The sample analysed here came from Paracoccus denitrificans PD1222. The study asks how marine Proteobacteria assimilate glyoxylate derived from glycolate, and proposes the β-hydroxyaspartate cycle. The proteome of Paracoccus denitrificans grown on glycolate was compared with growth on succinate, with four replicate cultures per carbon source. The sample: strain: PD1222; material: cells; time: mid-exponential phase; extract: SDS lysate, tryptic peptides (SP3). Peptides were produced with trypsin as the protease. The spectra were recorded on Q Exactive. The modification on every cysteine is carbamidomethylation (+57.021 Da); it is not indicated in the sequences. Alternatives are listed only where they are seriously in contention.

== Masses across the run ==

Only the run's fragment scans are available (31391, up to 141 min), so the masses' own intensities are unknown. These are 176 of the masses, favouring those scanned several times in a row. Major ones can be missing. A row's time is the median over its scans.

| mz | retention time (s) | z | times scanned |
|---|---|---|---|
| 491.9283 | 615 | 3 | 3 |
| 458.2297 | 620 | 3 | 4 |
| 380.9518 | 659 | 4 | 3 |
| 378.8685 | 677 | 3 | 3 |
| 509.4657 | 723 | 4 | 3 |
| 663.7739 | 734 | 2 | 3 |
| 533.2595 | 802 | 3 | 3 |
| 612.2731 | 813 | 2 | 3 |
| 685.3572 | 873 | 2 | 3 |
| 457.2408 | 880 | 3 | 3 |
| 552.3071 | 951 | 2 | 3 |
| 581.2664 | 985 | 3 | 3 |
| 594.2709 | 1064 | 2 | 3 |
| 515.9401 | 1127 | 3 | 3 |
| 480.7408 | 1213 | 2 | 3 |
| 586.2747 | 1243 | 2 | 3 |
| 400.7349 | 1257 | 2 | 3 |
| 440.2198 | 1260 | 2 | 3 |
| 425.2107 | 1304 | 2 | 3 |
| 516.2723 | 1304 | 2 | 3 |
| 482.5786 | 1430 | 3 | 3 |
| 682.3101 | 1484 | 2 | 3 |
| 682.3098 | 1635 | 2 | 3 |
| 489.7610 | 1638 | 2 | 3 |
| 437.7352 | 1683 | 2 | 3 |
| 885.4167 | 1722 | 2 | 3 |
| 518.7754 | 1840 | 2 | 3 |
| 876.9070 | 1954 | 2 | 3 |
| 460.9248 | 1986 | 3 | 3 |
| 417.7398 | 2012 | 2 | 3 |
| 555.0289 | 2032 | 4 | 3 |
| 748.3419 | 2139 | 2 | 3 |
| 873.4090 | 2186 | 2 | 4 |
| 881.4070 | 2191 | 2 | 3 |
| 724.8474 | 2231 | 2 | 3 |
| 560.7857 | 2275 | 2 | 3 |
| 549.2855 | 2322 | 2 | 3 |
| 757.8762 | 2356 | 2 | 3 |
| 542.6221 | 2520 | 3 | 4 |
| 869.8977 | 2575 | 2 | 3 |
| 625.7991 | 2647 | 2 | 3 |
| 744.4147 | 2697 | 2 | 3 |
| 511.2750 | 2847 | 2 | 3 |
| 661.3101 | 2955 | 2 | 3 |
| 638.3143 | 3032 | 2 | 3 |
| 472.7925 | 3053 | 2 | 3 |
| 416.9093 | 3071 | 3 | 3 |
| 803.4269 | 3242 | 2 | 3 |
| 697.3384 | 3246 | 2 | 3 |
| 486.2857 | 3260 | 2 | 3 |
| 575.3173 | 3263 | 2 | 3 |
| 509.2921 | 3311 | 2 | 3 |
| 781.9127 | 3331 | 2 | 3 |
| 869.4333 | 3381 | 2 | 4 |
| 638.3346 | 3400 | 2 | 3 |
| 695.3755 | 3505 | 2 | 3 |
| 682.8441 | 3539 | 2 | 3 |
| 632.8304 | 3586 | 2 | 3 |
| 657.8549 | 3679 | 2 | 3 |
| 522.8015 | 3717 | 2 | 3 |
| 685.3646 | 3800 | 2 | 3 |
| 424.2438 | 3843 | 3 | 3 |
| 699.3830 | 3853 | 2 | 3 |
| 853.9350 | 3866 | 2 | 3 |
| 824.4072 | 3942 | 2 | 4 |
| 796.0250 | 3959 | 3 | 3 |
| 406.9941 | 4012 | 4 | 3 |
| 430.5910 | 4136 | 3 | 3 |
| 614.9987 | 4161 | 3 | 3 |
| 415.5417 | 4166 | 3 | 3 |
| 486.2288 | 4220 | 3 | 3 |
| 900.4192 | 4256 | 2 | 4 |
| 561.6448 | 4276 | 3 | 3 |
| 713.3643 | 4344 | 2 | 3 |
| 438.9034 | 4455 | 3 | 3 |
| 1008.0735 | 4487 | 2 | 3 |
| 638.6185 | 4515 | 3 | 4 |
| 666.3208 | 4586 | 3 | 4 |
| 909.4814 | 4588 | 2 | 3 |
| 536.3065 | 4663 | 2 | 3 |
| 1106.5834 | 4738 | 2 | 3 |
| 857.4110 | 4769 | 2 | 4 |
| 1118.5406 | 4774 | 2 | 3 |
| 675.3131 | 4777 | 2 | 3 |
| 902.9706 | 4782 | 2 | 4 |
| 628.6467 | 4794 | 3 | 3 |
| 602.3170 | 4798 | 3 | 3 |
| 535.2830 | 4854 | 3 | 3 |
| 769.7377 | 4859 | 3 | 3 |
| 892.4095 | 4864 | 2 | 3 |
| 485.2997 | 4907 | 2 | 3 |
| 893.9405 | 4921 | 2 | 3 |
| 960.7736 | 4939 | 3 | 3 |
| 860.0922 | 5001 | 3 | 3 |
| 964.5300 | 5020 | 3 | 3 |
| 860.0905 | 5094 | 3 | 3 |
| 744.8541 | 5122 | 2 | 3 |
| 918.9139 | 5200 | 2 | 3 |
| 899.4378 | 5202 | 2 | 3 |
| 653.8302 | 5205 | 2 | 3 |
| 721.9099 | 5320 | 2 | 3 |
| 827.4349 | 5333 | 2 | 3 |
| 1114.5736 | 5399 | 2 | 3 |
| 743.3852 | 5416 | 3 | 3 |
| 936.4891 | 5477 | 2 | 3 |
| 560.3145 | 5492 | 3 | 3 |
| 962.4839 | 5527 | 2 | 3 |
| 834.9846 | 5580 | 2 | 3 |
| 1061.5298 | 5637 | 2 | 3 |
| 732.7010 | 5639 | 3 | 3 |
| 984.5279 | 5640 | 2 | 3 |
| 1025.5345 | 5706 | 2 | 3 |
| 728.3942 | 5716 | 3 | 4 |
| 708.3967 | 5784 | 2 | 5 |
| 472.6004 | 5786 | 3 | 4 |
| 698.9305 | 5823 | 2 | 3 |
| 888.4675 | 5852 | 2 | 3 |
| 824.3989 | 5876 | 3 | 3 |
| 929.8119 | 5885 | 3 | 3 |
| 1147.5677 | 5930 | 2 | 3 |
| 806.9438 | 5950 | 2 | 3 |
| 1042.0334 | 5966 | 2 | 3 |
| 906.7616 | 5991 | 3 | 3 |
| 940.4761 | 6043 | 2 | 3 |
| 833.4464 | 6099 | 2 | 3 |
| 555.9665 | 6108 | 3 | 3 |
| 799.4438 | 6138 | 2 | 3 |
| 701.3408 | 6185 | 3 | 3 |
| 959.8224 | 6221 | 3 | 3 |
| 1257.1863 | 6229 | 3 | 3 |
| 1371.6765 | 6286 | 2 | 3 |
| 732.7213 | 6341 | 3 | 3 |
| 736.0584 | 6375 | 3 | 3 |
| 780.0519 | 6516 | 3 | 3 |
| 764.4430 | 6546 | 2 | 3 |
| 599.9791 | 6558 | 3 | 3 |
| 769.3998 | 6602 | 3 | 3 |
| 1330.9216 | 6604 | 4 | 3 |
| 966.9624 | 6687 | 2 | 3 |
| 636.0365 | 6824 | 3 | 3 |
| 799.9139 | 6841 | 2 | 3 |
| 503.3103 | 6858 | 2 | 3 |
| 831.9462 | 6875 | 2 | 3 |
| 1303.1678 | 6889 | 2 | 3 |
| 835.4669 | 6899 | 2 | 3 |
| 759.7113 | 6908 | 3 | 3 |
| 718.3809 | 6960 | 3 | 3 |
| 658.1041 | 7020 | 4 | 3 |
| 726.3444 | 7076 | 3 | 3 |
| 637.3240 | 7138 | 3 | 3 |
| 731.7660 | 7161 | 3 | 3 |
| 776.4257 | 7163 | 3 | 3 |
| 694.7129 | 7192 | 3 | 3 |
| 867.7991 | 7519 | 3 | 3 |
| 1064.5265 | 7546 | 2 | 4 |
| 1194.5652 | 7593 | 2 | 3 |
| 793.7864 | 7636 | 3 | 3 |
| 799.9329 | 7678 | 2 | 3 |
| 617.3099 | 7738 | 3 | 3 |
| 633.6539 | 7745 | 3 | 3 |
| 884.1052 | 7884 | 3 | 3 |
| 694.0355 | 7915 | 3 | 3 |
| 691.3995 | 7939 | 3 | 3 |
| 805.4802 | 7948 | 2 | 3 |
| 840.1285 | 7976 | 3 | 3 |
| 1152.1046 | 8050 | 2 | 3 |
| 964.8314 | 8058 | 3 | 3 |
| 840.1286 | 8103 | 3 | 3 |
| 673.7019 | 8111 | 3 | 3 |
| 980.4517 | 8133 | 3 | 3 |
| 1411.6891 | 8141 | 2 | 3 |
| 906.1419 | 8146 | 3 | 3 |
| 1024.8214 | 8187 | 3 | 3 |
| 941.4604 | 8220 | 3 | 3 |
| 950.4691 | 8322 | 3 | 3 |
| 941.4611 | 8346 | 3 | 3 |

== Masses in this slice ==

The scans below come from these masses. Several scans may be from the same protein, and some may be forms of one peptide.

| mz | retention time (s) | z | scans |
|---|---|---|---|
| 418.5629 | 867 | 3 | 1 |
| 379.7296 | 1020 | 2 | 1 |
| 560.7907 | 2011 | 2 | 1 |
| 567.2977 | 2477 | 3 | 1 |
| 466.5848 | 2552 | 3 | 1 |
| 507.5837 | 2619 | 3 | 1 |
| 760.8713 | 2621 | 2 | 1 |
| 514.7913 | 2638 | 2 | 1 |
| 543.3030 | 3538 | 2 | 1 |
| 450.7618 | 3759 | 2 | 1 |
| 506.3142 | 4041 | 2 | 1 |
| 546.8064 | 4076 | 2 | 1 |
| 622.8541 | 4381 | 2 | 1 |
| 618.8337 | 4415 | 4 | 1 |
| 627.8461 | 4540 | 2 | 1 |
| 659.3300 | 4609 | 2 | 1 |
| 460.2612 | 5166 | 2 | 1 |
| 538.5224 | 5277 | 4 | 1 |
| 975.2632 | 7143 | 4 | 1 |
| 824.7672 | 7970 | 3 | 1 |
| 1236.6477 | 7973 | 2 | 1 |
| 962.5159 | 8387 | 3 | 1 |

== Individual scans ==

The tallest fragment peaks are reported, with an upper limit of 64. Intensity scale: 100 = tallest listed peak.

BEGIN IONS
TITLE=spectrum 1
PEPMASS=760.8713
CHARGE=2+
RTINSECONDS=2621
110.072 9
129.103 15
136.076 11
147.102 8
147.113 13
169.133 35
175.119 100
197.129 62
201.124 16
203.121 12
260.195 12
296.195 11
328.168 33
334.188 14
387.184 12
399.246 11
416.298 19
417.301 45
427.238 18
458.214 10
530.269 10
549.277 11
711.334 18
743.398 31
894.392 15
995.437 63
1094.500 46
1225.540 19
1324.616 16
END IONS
Ion assignments: {"175.119": "y1 +R", "894.392": "y7", "995.437": "y8 +T", "1094.500": "y9 +V", "1225.540": "y10 +M", "1324.616": "y11 +V", "711.334": "y12^2+ +P", "197.129": "b2 +VP", "296.195": "b3 +V", "427.238": "b4 +M", "169.133": "a2", "399.246": "a4", "201.124": "internal-VT", "328.168": "internal-PVM", "110.072": "imm H"}
Candidate sequences:
* VPVMVTCSHFSTR	0.99
Source protein: 2-dehydro-3-deoxy-L-arabinonate dehydratase (Pden_4666, A1BB33)

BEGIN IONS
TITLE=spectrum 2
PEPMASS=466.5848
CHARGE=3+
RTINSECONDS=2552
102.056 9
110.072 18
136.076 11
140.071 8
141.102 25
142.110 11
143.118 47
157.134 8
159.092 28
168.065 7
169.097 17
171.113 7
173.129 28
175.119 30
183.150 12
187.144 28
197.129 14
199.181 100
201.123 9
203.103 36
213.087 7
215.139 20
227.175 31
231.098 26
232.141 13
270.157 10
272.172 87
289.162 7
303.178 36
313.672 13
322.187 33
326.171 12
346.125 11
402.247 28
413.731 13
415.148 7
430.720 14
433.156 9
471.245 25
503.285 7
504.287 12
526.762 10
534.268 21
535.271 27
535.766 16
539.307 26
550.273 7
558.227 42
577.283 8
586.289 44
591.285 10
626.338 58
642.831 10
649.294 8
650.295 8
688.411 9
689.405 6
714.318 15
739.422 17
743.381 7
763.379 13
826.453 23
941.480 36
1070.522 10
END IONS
Ion assignments: {"175.119": "y1 +R", "232.141": "y2 +G", "303.178": "y3 +A", "402.247": "y4 +V", "539.307": "y5 +H", "270.157": "y5^2+", "626.338": "y6 +S", "313.672": "y6^2+", "739.422": "y7 +L", "826.453": "y8 +S", "413.731": "y8^2+", "941.480": "y9 +D", "471.245": "y9^2+", "1070.522": "y10 +E", "535.766": "y10^2+", "586.289": "y11^2+ +T", "642.831": "y12^2+ +L", "227.175": "b2 +IL", "526.762": "y10-H2O^2+", "577.283": "y11-H2O^2+", "199.181": "a2", "143.118": "internal-VA-CO", "171.113": "internal-VA", "173.129": "internal-SL-CO", "187.144": "internal-LT-CO", "197.129": "internal-LT-H2O", "201.123": "internal-SL", "203.103": "internal-TE-CO", "213.087": "internal-TE-H2O", "215.139": "internal-LT", "231.098": "internal-TE", "346.125": "internal-TED", "433.156": "internal-TEDS", "102.056": "imm E", "110.072": "imm H"}
Candidate sequences:
* ILTEDSLSHVAGR	0.99
Source protein: 2-dehydro-3-deoxy-L-arabinonate dehydratase (Pden_4666, A1BB33)

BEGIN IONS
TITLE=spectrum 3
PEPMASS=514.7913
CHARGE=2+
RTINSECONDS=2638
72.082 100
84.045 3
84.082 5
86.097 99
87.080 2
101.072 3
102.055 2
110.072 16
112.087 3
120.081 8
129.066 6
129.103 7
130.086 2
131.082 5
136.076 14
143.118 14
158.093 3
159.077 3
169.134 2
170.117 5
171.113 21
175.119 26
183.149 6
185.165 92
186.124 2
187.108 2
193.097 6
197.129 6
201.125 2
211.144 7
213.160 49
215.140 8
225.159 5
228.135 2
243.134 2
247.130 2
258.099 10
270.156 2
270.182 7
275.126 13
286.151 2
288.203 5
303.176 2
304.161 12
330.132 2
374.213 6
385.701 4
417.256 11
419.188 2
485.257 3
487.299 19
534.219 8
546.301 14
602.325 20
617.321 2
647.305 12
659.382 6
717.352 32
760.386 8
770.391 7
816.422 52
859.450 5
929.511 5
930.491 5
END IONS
Ion assignments: {"175.119": "y1 +R", "303.176": "y2 +Q", "374.213": "y3 +A", "487.299": "y4 +L", "602.325": "y5 +D", "717.352": "y6 +D", "816.422": "y7 +V", "929.511": "y8 +L", "213.160": "b2 +VL", "158.093": "y1-NH3", "286.151": "y2-NH3", "185.165": "a2", "330.132": "internal-VDD", "72.082": "imm V", "84.045": "imm Q-NH3", "86.097": "imm L/I", "101.072": "imm Q", "112.087": "imm R-NH3"}
Candidate sequences:
* VLVDDLAQR	0.99
Source protein: Transcriptional regulator, DeoR family (Pden_2619, A1B5B2)

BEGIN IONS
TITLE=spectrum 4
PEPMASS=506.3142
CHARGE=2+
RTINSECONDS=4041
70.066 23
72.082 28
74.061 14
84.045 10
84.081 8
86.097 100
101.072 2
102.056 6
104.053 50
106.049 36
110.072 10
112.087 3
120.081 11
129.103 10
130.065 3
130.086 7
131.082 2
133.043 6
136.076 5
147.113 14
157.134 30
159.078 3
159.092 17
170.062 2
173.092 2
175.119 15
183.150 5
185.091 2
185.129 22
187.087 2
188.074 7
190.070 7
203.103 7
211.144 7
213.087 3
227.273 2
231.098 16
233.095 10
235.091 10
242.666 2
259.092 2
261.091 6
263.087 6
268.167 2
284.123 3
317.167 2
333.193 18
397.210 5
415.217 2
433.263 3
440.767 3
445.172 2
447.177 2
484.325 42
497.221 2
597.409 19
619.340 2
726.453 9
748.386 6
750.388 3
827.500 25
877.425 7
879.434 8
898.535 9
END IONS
Ion assignments: {"175.119": "y1 +R", "484.325": "y4 +PLV", "242.666": "y4^2+", "597.409": "y5 +L", "726.453": "y6 +E", "827.500": "y7 +T", "898.535": "y8 +A", "185.129": "b2 +LA", "415.217": "b4 +TE", "440.767": "y8-H2O^2+", "268.167": "b3-H2O", "397.210": "b4-H2O", "157.134": "a2", "173.092": "internal-AT", "183.150": "internal-LP-CO", "203.103": "internal-TE-CO", "211.144": "internal-LP", "213.087": "internal-TE-H2O", "231.098": "internal-TE", "70.066": "imm P", "72.082": "imm V", "74.061": "imm T", "84.045": "imm E-H2O", "86.097": "imm L/I", "102.056": "imm E", "112.087": "imm R-NH3"}
Candidate sequences:
* LATELPLVR	0.99
Source protein: 2-dehydro-3-deoxy-L-arabinonate dehydratase (Pden_4666, A1BB33)

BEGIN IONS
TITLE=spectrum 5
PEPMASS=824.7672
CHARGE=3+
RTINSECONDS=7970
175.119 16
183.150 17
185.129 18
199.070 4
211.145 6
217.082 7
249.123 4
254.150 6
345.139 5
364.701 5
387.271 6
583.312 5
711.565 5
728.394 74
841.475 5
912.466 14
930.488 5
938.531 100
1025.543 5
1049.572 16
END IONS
Ion assignments: {"175.119": "y1 +R", "387.271": "y3 +LV", "728.394": "y6 +PED", "364.701": "y6^2+", "841.475": "y7 +L", "938.531": "y8 +P", "185.129": "b2 +IA", "1049.572": "y9-NH3", "254.150": "b3-H2O", "583.312": "b6-H2O", "912.466": "b9-H2O", "1025.543": "b10-H2O", "183.150": "internal-PL-CO", "199.070": "internal-SE-H2O", "211.145": "internal-PL", "217.082": "internal-SE", "249.123": "internal-FT", "345.139": "internal-TDQ"}
Candidate sequences:
* IASLSELDTIFTDQPLPEDLVR	0.90
Source protein: Transcriptional regulator, DeoR family (Pden_2619, A1B5B2)

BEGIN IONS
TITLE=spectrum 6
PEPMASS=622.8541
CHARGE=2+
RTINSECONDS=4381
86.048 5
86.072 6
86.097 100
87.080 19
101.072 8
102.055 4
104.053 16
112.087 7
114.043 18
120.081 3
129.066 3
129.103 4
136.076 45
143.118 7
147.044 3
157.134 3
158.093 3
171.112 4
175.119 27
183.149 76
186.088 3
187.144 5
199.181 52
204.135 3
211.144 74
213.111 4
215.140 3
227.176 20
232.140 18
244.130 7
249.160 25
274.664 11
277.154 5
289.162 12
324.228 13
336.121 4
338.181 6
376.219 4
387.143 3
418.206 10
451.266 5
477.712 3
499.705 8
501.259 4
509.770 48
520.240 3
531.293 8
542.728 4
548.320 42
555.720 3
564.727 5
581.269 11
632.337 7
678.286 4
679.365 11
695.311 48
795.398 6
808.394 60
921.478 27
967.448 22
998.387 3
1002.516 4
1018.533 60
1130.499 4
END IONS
Ion assignments: {"175.119": "y1 +R", "289.162": "y2 +N", "418.206": "y3 +E", "581.269": "y4 +Y", "695.311": "y5 +N", "808.394": "y6 +I", "921.478": "y7 +L", "1018.533": "y8 +P", "509.770": "y8^2+", "227.176": "b2 +IL", "324.228": "b3 +P", "158.093": "y1-NH3", "678.286": "y5-NH3", "501.259": "y8-NH3^2+", "199.181": "a2", "183.149": "internal-LP-CO", "211.144": "internal-LP", "520.240": "internal-INYE", "86.097": "imm L/I", "102.055": "imm E", "112.087": "imm R-NH3", "136.076": "imm Y"}
Candidate sequences:
* ILPLINYENR	0.99
Source protein: 2-dehydro-3-deoxy-L-arabinonate dehydratase (Pden_4666, A1BB33)

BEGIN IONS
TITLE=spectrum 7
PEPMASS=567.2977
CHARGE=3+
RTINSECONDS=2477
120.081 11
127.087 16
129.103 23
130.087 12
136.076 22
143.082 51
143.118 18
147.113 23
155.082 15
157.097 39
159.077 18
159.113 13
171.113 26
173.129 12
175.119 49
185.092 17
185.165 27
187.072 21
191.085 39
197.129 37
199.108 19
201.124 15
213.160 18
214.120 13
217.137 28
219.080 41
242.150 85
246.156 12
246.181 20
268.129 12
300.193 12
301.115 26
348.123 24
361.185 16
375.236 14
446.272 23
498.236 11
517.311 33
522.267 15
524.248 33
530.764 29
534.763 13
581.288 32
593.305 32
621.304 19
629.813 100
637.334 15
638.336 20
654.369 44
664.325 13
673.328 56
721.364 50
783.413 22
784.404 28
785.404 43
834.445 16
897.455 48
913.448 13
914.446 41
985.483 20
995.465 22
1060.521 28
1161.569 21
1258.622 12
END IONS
Ion assignments: {"175.119": "y1 +R", "375.236": "y3 +SL", "446.272": "y4 +A", "517.311": "y5 +A", "654.369": "y6 +H", "783.413": "y7 +E", "897.455": "y8 +N", "1060.521": "y9 +Y", "530.764": "y9^2+", "1161.569": "y10 +T", "581.288": "y10^2+", "1258.622": "y11 +P", "629.813": "y11^2+", "673.328": "y12^2+ +S", "143.082": "b2 +AA", "242.150": "b3 +V", "621.304": "y11-NH3^2+", "664.325": "y12-H2O^2+", "721.364": "y13-NH3^2+", "143.118": "internal-AV-CO", "157.097": "internal-SP-CO", "159.077": "internal-AS", "171.113": "internal-AV", "173.129": "internal-LS-CO", "185.092": "internal-SP", "185.165": "internal-VL-CO", "199.108": "internal-PT", "201.124": "internal-LS", "213.160": "internal-VL", "300.193": "internal-VLS", "136.076": "imm Y"}
Candidate sequences:
* AAVLSPTYNEHAASLR	0.99
Source protein: threonine-phosphate decarboxylase (Pden_2200, A1B448)
Likely also present: M(+15.99)AEFIYGER (2+), giving b2 219.080, b3 348.123, y3 361.185, y4 524.248, y5 637.334, y6 784.404, y7 913.448

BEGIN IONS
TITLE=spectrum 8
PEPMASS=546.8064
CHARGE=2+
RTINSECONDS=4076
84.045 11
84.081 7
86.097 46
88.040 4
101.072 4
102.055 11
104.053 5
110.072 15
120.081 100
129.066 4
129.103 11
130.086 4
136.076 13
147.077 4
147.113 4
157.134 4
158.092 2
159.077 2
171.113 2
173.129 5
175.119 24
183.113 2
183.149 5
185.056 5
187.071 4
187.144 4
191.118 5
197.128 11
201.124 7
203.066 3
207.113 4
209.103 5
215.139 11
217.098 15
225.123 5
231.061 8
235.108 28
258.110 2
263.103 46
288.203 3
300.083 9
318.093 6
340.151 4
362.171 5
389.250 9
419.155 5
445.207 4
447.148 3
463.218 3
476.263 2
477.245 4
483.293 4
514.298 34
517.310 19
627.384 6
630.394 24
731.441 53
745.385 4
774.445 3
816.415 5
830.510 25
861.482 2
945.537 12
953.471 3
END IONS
Ion assignments: {"175.119": "y1 +R", "288.203": "y2 +I", "389.250": "y3 +T", "517.310": "y4 +Q", "630.394": "y5 +L", "731.441": "y6 +T", "830.510": "y7 +V", "945.537": "y8 +D", "263.103": "b2 +FD", "362.171": "b3 +V", "463.218": "b4 +T", "158.092": "y1-NH3", "445.207": "b4-H2O", "235.108": "a2", "173.129": "internal-VT-CO", "183.113": "internal-VT-H2O", "187.144": "internal-TL-CO", "197.128": "internal-TL-H2O", "201.124": "internal-VT", "215.139": "internal-TL", "84.045": "imm Q-NH3", "86.097": "imm L/I", "88.040": "imm D", "101.072": "imm Q", "120.081": "imm F"}
Candidate sequences:
* FDVTLQTIR	0.99
Source protein: Transcriptional regulator, DeoR family (Pden_2619, A1B5B2)

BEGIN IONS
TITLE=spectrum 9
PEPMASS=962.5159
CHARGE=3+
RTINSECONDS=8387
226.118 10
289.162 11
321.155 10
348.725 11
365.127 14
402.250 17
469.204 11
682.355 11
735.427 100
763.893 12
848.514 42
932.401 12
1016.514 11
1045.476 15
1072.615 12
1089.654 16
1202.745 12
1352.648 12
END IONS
Ion assignments: {"289.162": "y3 +GGR", "402.250": "y4 +I", "735.427": "y7 +PHV", "848.514": "y8 +L", "1089.654": "y10 +QL", "1202.745": "y11 +I", "365.127": "b3 +FGC", "932.401": "b8", "1045.476": "b9 +L", "1072.615": "y10-NH3", "226.118": "internal-PQ", "469.204": "internal-PQDQ"}
Candidate sequences:
* FGCPQDQVLPLAGASAAIQLLPHVIGGR	0.90
Source protein: threonine-phosphate decarboxylase (Pden_2200, A1B448)

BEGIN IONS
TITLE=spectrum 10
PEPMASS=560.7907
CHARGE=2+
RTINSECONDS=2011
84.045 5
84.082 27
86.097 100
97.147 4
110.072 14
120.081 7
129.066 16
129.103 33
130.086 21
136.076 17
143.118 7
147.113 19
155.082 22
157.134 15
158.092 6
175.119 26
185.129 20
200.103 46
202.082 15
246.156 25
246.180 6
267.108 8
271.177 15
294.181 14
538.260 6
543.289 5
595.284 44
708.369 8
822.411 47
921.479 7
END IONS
Ion assignments: {"175.119": "y1 +R", "246.156": "y2 +A", "538.260": "y4 +YE", "595.284": "y5 +G", "708.369": "y6 +L", "822.411": "y7 +N", "921.479": "y8 +V", "129.066": "b2 +AG", "200.103": "b3 +A", "158.092": "y1-NH3", "84.045": "imm E-H2O", "86.097": "imm L/I", "136.076": "imm Y"}
Candidate sequences:
* AGAVNLGYEAR	0.99
Source protein: Transcriptional regulator, DeoR family (Pden_2619, A1B5B2)

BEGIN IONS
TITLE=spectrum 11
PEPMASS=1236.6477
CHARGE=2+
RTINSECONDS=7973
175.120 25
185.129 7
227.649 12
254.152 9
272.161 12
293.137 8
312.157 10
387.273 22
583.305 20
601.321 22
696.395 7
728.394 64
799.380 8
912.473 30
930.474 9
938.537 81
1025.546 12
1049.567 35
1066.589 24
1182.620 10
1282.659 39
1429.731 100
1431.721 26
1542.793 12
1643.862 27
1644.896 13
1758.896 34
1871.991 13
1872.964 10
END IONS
Same neutral mass as scan 5, in a different charge state and at about the same time. Shared peaks include that scan's b2, y1, y3, y6 and y8.
Ion assignments: {"175.120": "y1 +R", "387.273": "y3 +LV", "728.394": "y6 +PED", "938.537": "y8 +PL", "1066.589": "y9 +Q", "1282.659": "y11 +TD", "1429.731": "y12 +F", "1643.862": "y14 +TI", "1758.896": "y15 +D", "1871.991": "y16 +L", "185.129": "b2 +IA", "272.161": "b3 +S", "601.321": "b6 +LSE", "930.474": "b9 +LDT", "1049.567": "y9-NH3", "254.152": "b3-H2O", "583.305": "b6-H2O", "696.395": "b7-H2O", "912.473": "b9-H2O", "1025.546": "b10-H2O"}
Candidate sequences:
* IASLSELDTIFTDQPLPEDLVR	0.99
Source protein: Transcriptional regulator, DeoR family (Pden_2619, A1B5B2)

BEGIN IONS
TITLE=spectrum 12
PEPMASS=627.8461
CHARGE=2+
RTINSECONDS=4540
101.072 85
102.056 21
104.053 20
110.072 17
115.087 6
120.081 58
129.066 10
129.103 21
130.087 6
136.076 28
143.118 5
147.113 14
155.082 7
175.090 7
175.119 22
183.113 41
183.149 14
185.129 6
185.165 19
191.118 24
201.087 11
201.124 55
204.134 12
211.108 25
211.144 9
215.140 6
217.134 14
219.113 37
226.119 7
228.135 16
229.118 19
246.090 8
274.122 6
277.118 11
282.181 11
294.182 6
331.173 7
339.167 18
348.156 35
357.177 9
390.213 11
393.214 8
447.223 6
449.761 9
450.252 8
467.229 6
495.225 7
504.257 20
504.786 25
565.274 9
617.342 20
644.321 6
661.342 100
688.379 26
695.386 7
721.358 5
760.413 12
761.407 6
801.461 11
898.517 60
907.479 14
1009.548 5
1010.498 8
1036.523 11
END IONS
Ion assignments: {"147.113": "y1 +K", "204.134": "y2 +G", "390.213": "y3 +W", "504.257": "y4 +N", "617.342": "y5 +L", "688.379": "y6 +A", "801.461": "y7 +L", "898.517": "y8 +P", "449.761": "y8^2+", "229.118": "b2 +EV", "357.177": "b3 +Q", "129.103": "y1-H2O", "130.087": "y1-NH3", "1009.548": "y9-NH3", "211.108": "b2-H2O", "339.167": "b3-H2O", "102.056": "a1", "201.124": "a2", "282.181": "internal-PLA", "695.386": "internal-PLALNW", "101.072": "imm Q"}
Candidate sequences:
* EVQPLALNWGK	0.99
Source protein: 2-dehydro-3-deoxy-L-arabinonate dehydratase (Pden_4666, A1BB33)

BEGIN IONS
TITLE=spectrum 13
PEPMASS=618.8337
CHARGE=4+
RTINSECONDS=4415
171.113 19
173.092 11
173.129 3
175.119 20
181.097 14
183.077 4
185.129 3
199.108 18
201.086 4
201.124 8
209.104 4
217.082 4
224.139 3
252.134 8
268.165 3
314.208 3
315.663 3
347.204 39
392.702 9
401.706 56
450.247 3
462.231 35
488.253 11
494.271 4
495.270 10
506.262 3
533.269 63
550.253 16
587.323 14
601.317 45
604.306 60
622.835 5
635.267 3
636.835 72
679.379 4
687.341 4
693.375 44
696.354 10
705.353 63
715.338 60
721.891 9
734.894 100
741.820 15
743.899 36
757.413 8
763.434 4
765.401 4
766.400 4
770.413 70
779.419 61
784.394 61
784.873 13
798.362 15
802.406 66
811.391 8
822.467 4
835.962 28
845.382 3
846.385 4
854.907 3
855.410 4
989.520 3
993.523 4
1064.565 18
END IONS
Ion assignments: {"175.119": "y1 +R", "347.204": "y3 +TA", "462.231": "y4 +D", "533.269": "y5 +A", "604.306": "y6 +A", "705.353": "y7 +T", "802.406": "y8 +P", "401.706": "y8^2+", "696.354": "b6", "993.523": "b9 +PLS", "1064.565": "b10 +A", "601.317": "b11^2+ +H", "636.835": "b12^2+ +A", "693.375": "b13^2+ +L", "743.899": "b14^2+ +T", "779.419": "b15^2+ +A", "835.962": "b16^2+ +L", "687.341": "y7-H2O", "784.394": "y8-H2O", "392.702": "y8-H2O^2+", "734.894": "b14-H2O^2+", "770.413": "b15-H2O^2+", "171.113": "internal-PT-CO", "173.092": "internal-TA", "173.129": "internal-LS-CO", "181.097": "internal-PT-H2O", "185.129": "internal-AL", "199.108": "internal-PT", "201.124": "internal-LS", "209.104": "internal-AH", "217.082": "internal-DT", "268.165": "internal-GPL"}
Candidate sequences:
* RPWQAGPLSAHALTALPTAADTAR	0.99
Source protein: threonine-phosphate decarboxylase (Pden_2200, A1B448)

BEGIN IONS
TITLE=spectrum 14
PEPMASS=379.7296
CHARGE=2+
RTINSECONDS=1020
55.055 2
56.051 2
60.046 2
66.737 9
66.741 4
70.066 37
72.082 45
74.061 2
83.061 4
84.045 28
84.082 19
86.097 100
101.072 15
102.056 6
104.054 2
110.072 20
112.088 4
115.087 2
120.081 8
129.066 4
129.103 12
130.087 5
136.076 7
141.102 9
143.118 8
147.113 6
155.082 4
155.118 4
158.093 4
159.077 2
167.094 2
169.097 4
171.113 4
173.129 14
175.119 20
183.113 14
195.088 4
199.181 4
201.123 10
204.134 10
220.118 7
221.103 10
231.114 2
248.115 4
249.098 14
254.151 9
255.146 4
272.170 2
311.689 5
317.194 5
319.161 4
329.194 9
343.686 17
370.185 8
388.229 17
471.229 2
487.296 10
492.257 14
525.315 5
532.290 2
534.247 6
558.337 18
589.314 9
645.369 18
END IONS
Ion assignments: {"175.119": "y1 +R", "317.194": "y3 +AA", "388.229": "y4 +A", "487.296": "y5 +V", "558.337": "y6 +A", "645.369": "y7 +S", "201.123": "b2 +LS", "158.093": "y1-NH3", "183.113": "b2-H2O", "254.151": "b3-H2O", "173.129": "a2", "143.118": "internal-AV-CO", "159.077": "internal-SA", "171.113": "internal-AV", "60.046": "imm S", "72.082": "imm V", "86.097": "imm L/I", "112.088": "imm R-NH3"}
Candidate sequences:
* LSAVAAAR	0.99
Source protein: threonine-phosphate decarboxylase (Pden_2200, A1B448)

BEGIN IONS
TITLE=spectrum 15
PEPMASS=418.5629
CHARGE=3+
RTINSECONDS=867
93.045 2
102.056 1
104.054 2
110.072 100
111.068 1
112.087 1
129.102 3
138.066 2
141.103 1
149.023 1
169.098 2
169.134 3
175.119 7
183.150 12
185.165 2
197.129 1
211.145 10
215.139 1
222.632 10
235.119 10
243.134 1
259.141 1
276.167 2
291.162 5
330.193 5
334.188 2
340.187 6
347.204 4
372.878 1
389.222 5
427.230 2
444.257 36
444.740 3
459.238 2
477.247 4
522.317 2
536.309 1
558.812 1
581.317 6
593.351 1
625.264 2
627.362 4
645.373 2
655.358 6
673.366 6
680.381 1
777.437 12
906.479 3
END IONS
Ion assignments: {"175.119": "y1 +R", "276.167": "y2 +T", "347.204": "y3 +A", "444.257": "y4 +P", "222.632": "y4^2+", "581.317": "y5 +H", "291.162": "y5^2+", "680.381": "y6 +V", "777.437": "y7 +P", "389.222": "y7^2+", "906.479": "y8 +E", "558.812": "y10^2+ +PL", "372.878": "y10^3+", "235.119": "b2 +HP", "477.247": "b4 +LE", "673.366": "b6 +PV", "259.141": "y2-NH3", "427.230": "y4-NH3", "444.740": "y8-H2O^2+", "330.193": "b3-H2O", "459.238": "b4-H2O", "655.358": "b6-H2O", "645.373": "a6", "141.103": "internal-PA-CO", "169.098": "internal-PA", "169.134": "internal-PV-CO", "183.150": "internal-PL-CO", "197.129": "internal-PV", "211.145": "internal-PL", "215.139": "internal-LE-CO", "243.134": "internal-LE", "334.188": "internal-PVH", "340.187": "internal-PLE", "536.309": "internal-PLEPV", "102.056": "imm E", "110.072": "imm H", "112.087": "imm R-NH3"}
Candidate sequences:
* HPLEPVHPATR	0.99
Source protein: 2-dehydro-3-deoxy-L-arabinonate dehydratase (Pden_4666, A1BB33)

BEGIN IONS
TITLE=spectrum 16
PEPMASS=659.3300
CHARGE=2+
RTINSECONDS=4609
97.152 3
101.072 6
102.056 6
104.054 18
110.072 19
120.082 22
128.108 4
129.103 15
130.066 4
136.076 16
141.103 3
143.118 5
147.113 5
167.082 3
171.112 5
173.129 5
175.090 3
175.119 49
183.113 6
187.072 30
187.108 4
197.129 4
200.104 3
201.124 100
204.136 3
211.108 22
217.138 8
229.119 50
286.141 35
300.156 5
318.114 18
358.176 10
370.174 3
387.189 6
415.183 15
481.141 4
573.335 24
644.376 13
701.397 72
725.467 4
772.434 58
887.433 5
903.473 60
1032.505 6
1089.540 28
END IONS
Ion assignments: {"175.119": "y1 +R", "573.335": "y5", "644.376": "y6 +A", "701.397": "y7 +G", "772.434": "y8 +A", "903.473": "y9 +M", "1089.540": "y11 +GE", "229.119": "b2 +DL", "286.141": "b3 +G", "415.183": "b4 +E", "211.108": "b2-H2O", "201.124": "a2", "387.189": "a4", "143.118": "internal-LG-CO", "171.112": "internal-LG", "187.072": "internal-GE", "200.104": "internal-AGA", "300.156": "internal-LGE", "318.114": "internal-GEM", "102.056": "imm E", "104.054": "imm M"}
Candidate sequences:
* DLGEMAGAGLLDR	0.99
Source protein: Transcriptional regulator, DeoR family (Pden_2619, A1B5B2)

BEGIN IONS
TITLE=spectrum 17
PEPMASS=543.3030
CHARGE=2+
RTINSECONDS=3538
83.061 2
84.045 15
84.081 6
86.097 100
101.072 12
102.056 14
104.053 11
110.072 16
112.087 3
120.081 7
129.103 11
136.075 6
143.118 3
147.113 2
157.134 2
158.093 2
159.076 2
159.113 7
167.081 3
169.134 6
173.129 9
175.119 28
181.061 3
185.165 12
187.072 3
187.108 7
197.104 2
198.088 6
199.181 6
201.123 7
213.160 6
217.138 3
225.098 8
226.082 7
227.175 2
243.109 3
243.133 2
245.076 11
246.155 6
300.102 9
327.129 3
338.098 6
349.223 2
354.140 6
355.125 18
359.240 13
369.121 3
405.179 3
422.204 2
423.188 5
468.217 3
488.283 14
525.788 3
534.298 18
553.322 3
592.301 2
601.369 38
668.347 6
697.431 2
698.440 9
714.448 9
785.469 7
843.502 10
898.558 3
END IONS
Ion assignments: {"175.119": "y1 +R", "246.155": "y2 +A", "359.240": "y3 +L", "488.283": "y4 +E", "601.369": "y5 +L", "714.448": "y6 +I", "843.502": "y7 +E", "243.109": "b2 +QN", "158.093": "y1-NH3", "697.431": "y6-NH3", "225.098": "b2-H2O", "226.082": "b2-NH3", "354.140": "b3-H2O", "355.125": "b3-NH3", "101.072": "a1", "534.298": "p-H2O^2+", "199.181": "internal-IL-CO", "227.175": "internal-IL", "243.133": "internal-EI", "84.045": "imm E-H2O", "86.097": "imm L/I", "102.056": "imm E", "112.087": "imm R-NH3"}
Candidate sequences:
* QNEILELAR	0.99
Source protein: Transcriptional regulator, DeoR family (Pden_2619, A1B5B2)

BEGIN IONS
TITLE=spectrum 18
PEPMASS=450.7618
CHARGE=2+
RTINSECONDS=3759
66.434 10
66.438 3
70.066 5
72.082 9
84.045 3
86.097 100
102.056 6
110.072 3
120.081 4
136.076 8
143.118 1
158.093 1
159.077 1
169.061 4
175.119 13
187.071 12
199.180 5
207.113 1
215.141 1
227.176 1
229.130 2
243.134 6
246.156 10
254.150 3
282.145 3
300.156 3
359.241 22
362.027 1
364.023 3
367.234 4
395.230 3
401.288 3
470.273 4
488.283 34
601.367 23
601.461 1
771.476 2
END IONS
Ion assignments: {"175.119": "y1 +R", "246.156": "y2 +A", "359.241": "y3 +L", "488.283": "y4 +E", "601.367": "y5 +L", "771.476": "y7 +GL", "187.071": "b2 +EG", "300.156": "b3 +L", "158.093": "y1-NH3", "229.130": "y2-NH3", "470.273": "y4-H2O", "169.061": "b2-H2O", "282.145": "b3-H2O", "395.230": "b4-H2O", "102.056": "a1", "159.077": "a2", "199.180": "internal-LL-CO", "215.141": "internal-LE-CO", "227.176": "internal-LL", "243.134": "internal-LE", "84.045": "imm E-H2O", "86.097": "imm L/I"}
Candidate sequences:
* EGLLELAR	0.99
Source protein: 2-dehydro-3-deoxy-L-arabinonate dehydratase (Pden_4666, A1BB33)

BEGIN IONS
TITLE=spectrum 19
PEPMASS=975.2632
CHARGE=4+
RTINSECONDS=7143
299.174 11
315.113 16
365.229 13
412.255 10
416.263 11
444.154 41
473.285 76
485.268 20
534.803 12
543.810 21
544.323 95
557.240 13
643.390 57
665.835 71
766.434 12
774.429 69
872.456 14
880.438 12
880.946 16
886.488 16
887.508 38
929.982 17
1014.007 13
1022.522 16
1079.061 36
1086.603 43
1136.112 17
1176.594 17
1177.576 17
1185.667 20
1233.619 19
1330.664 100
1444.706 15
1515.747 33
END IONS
Ion assignments: {"416.263": "y4", "473.285": "y5 +G", "544.323": "y6 +A", "643.390": "y7 +V", "774.429": "y8 +M", "887.508": "y9 +I", "1176.594": "y11 +CE", "1233.619": "y12 +G", "1330.664": "y13 +P", "665.835": "y13^2+", "1444.706": "y14 +N", "1515.747": "y15 +A", "886.488": "b8", "1086.603": "b10 +TV", "543.810": "b10^2+", "1185.667": "b11 +V", "880.438": "b16^2+", "929.982": "b17^2+ +V", "1022.522": "b19^2+ +AN", "1079.061": "b20^2+ +I", "485.268": "b9-H2O^2+", "534.803": "b10-H2O^2+", "1014.007": "b19-NH3^2+", "299.174": "internal-ANI", "315.113": "internal-PGC", "412.255": "internal-ANIL", "444.154": "internal-PGCE", "557.240": "internal-PGCEI", "880.946": "b16^2+ M+1"}
Candidate sequences:
* ALIHHSNITVVTNNMNVANILLANPGCEIMVAGGALR	0.99
Source protein: Transcriptional regulator, DeoR family (Pden_2619, A1B5B2)

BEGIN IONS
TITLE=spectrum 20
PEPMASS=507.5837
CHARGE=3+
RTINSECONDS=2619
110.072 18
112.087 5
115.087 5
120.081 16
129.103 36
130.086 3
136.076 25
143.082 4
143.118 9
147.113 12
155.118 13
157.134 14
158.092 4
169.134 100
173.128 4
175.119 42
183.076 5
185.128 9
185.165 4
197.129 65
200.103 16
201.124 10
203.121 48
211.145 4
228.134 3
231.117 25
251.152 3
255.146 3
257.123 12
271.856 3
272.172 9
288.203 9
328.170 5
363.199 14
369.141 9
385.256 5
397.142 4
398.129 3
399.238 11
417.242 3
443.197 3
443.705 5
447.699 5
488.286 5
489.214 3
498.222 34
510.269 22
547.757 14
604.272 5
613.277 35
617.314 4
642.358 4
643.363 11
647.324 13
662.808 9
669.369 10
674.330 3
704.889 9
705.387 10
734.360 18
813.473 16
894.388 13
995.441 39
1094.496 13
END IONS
Same neutral mass as scan 1, in a different charge state and at about the same time. Shared peaks include scan 1's b2, y1, y7, y8 and y9.
Ion assignments: {"175.119": "y1 +R", "363.199": "y3 +ST", "510.269": "y4 +F", "647.324": "y5 +H", "734.360": "y6 +S", "894.388": "y7 +C", "447.699": "y7^2+", "995.441": "y8 +T", "498.222": "y8^2+", "1094.496": "y9 +V", "547.757": "y9^2+", "613.277": "y10^2+ +M", "662.808": "y11^2+ +V", "197.129": "b2 +VP", "158.092": "y1-NH3", "489.214": "y8-H2O^2+", "604.272": "y10-H2O^2+", "169.134": "a2", "173.128": "internal-VT-CO", "201.124": "internal-VT", "203.121": "internal-VM-CO", "231.117": "internal-VM", "328.170": "internal-PVM", "110.072": "imm H", "112.087": "imm R-NH3", "120.081": "imm F"}
Candidate sequences:
* VPVMVTCSHFSTR	0.99
Source protein: 2-dehydro-3-deoxy-L-arabinonate dehydratase (Pden_4666, A1BB33)

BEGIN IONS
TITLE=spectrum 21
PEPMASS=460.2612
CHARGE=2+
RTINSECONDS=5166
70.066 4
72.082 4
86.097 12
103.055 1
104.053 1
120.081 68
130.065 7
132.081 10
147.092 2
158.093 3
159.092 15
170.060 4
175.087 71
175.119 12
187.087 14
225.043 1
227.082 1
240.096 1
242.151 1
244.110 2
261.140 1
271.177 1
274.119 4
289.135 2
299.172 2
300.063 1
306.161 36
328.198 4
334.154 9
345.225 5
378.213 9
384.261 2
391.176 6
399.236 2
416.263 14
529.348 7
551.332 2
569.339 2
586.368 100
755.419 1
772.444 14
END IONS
Ion assignments: {"175.119": "y1 +R", "345.225": "y3 +GL", "416.263": "y4 +A", "529.348": "y5 +L", "586.368": "y6 +G", "772.444": "y7 +W", "334.154": "b2 +FW", "391.176": "b3 +G", "158.093": "y1-NH3", "271.177": "y2-NH3", "328.198": "y3-NH3", "399.236": "y4-NH3", "569.339": "y6-NH3", "755.419": "y7-NH3", "378.213": "y7-NH3^2+", "306.161": "a2", "242.151": "internal-GLA", "244.110": "internal-WG", "299.172": "internal-GLAG", "86.097": "imm L/I", "120.081": "imm F", "159.092": "imm W"}
Candidate sequences:
* FWGLAGLR	0.99
Source protein: threonine-phosphate decarboxylase (Pden_2200, A1B448)

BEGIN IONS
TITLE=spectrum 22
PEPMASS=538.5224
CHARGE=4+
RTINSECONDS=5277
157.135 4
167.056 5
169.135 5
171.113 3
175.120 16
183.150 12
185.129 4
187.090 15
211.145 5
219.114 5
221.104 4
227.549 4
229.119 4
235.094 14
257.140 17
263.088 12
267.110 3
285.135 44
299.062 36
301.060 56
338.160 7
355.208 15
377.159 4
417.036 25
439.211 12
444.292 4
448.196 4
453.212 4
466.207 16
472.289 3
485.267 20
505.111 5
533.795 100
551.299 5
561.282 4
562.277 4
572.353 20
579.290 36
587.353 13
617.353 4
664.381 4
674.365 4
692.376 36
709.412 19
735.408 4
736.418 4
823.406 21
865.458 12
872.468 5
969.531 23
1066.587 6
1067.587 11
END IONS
Ion assignments: {"175.120": "y1 +R", "444.292": "y4 +GVL", "572.353": "y6 +GA", "709.412": "y7 +H", "355.208": "y7^2+", "872.468": "y8 +Y", "969.531": "y9 +P", "485.267": "y9^2+", "1066.587": "y10 +P", "533.795": "y10^2+", "267.110": "b2 +EH", "466.207": "b5 +GAA", "579.290": "b6 +L", "692.376": "b7 +L", "377.159": "b4-H2O", "448.196": "b5-H2O", "561.282": "b6-H2O", "674.365": "b7-H2O", "551.299": "a6", "664.381": "a7", "157.135": "internal-AL-CO", "185.129": "internal-AL", "235.094": "internal-MM-CO", "263.088": "internal-MM"}
Candidate sequences:
* EHGAALLMMMPPYHGAGVLR	0.99
Source protein: 2-dehydro-3-deoxy-L-arabinonate dehydratase (Pden_4666, A1BB33)

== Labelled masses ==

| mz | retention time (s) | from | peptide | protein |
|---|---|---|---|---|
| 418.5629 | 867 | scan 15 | HPLEPVHPATR | 2-dehydro-3-deoxy-L-arabinonate dehydratase (A1BB33) |
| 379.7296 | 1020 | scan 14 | LSAVAAAR | threonine-phosphate decarboxylase (A1B448) |
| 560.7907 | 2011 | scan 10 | AGAVNLGYEAR | Transcriptional regulator, DeoR family (A1B5B2) |
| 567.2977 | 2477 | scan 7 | AAVLSPTYNEHAASLR | threonine-phosphate decarboxylase (A1B448) |
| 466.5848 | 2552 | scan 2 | ILTEDSLSHVAGR | 2-dehydro-3-deoxy-L-arabinonate dehydratase (A1BB33) |
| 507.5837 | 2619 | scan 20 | VPVMVTCSHFSTR | 2-dehydro-3-deoxy-L-arabinonate dehydratase (A1BB33) |
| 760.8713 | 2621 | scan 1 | VPVMVTCSHFSTR | 2-dehydro-3-deoxy-L-arabinonate dehydratase (A1BB33) |
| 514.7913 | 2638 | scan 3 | VLVDDLAQR | Transcriptional regulator, DeoR family (A1B5B2) |
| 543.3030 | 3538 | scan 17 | QNEILELAR | Transcriptional regulator, DeoR family (A1B5B2) |
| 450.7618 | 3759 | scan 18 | EGLLELAR | 2-dehydro-3-deoxy-L-arabinonate dehydratase (A1BB33) |
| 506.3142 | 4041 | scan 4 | LATELPLVR | 2-dehydro-3-deoxy-L-arabinonate dehydratase (A1BB33) |
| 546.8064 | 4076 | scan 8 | FDVTLQTIR | Transcriptional regulator, DeoR family (A1B5B2) |
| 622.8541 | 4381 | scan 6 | ILPLINYENR | 2-dehydro-3-deoxy-L-arabinonate dehydratase (A1BB33) |
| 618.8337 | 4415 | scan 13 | RPWQAGPLSAHALTALPTAADTAR | threonine-phosphate decarboxylase (A1B448) |
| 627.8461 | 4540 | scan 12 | EVQPLALNWGK | 2-dehydro-3-deoxy-L-arabinonate dehydratase (A1BB33) |
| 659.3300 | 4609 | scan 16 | DLGEMAGAGLLDR | Transcriptional regulator, DeoR family (A1B5B2) |
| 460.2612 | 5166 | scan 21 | FWGLAGLR | threonine-phosphate decarboxylase (A1B448) |
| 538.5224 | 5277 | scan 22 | EHGAALLMMMPPYHGAGVLR | 2-dehydro-3-deoxy-L-arabinonate dehydratase (A1BB33) |
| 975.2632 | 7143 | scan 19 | ALIHHSNITVVTNNMNVANILLANPGCEIMVAGGALR | Transcriptional regulator, DeoR family (A1B5B2) |
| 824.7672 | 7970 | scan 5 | IASLSELDTIFTDQPLPEDLVR | Transcriptional regulator, DeoR family (A1B5B2) |
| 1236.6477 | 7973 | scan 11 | IASLSELDTIFTDQPLPEDLVR | Transcriptional regulator, DeoR family (A1B5B2) |
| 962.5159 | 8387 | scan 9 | FGCPQDQVLPLAGASAAIQLLPHVIGGR | threonine-phosphate decarboxylase (A1B448) |

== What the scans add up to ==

- Scans 1, 2, 4, 6, 12, 15, 18, 20 and 22: 8 peptides of 2-dehydro-3-deoxy-L-arabinonate dehydratase (Pden_4666, A1BB33). These scans cover residues 65-90, 101-120, 161-169, 248-257 and 281-310 of its 310 residues.
- Scans 3, 5, 8, 10, 11, 16, 17 and 19: 7 peptides of Transcriptional regulator, DeoR family (Pden_2619, A1B5B2). These scans cover residues 7-15, 20-37, 39-51, 60-70, 109-145 and 219-240 of its 256 residues.
- Scans 7, 9, 13, 14 and 21: 5 peptides of threonine-phosphate decarboxylase (Pden_2200, A1B448). These scans cover residues 30-89, 91-106 and 187-194 of its 320 residues.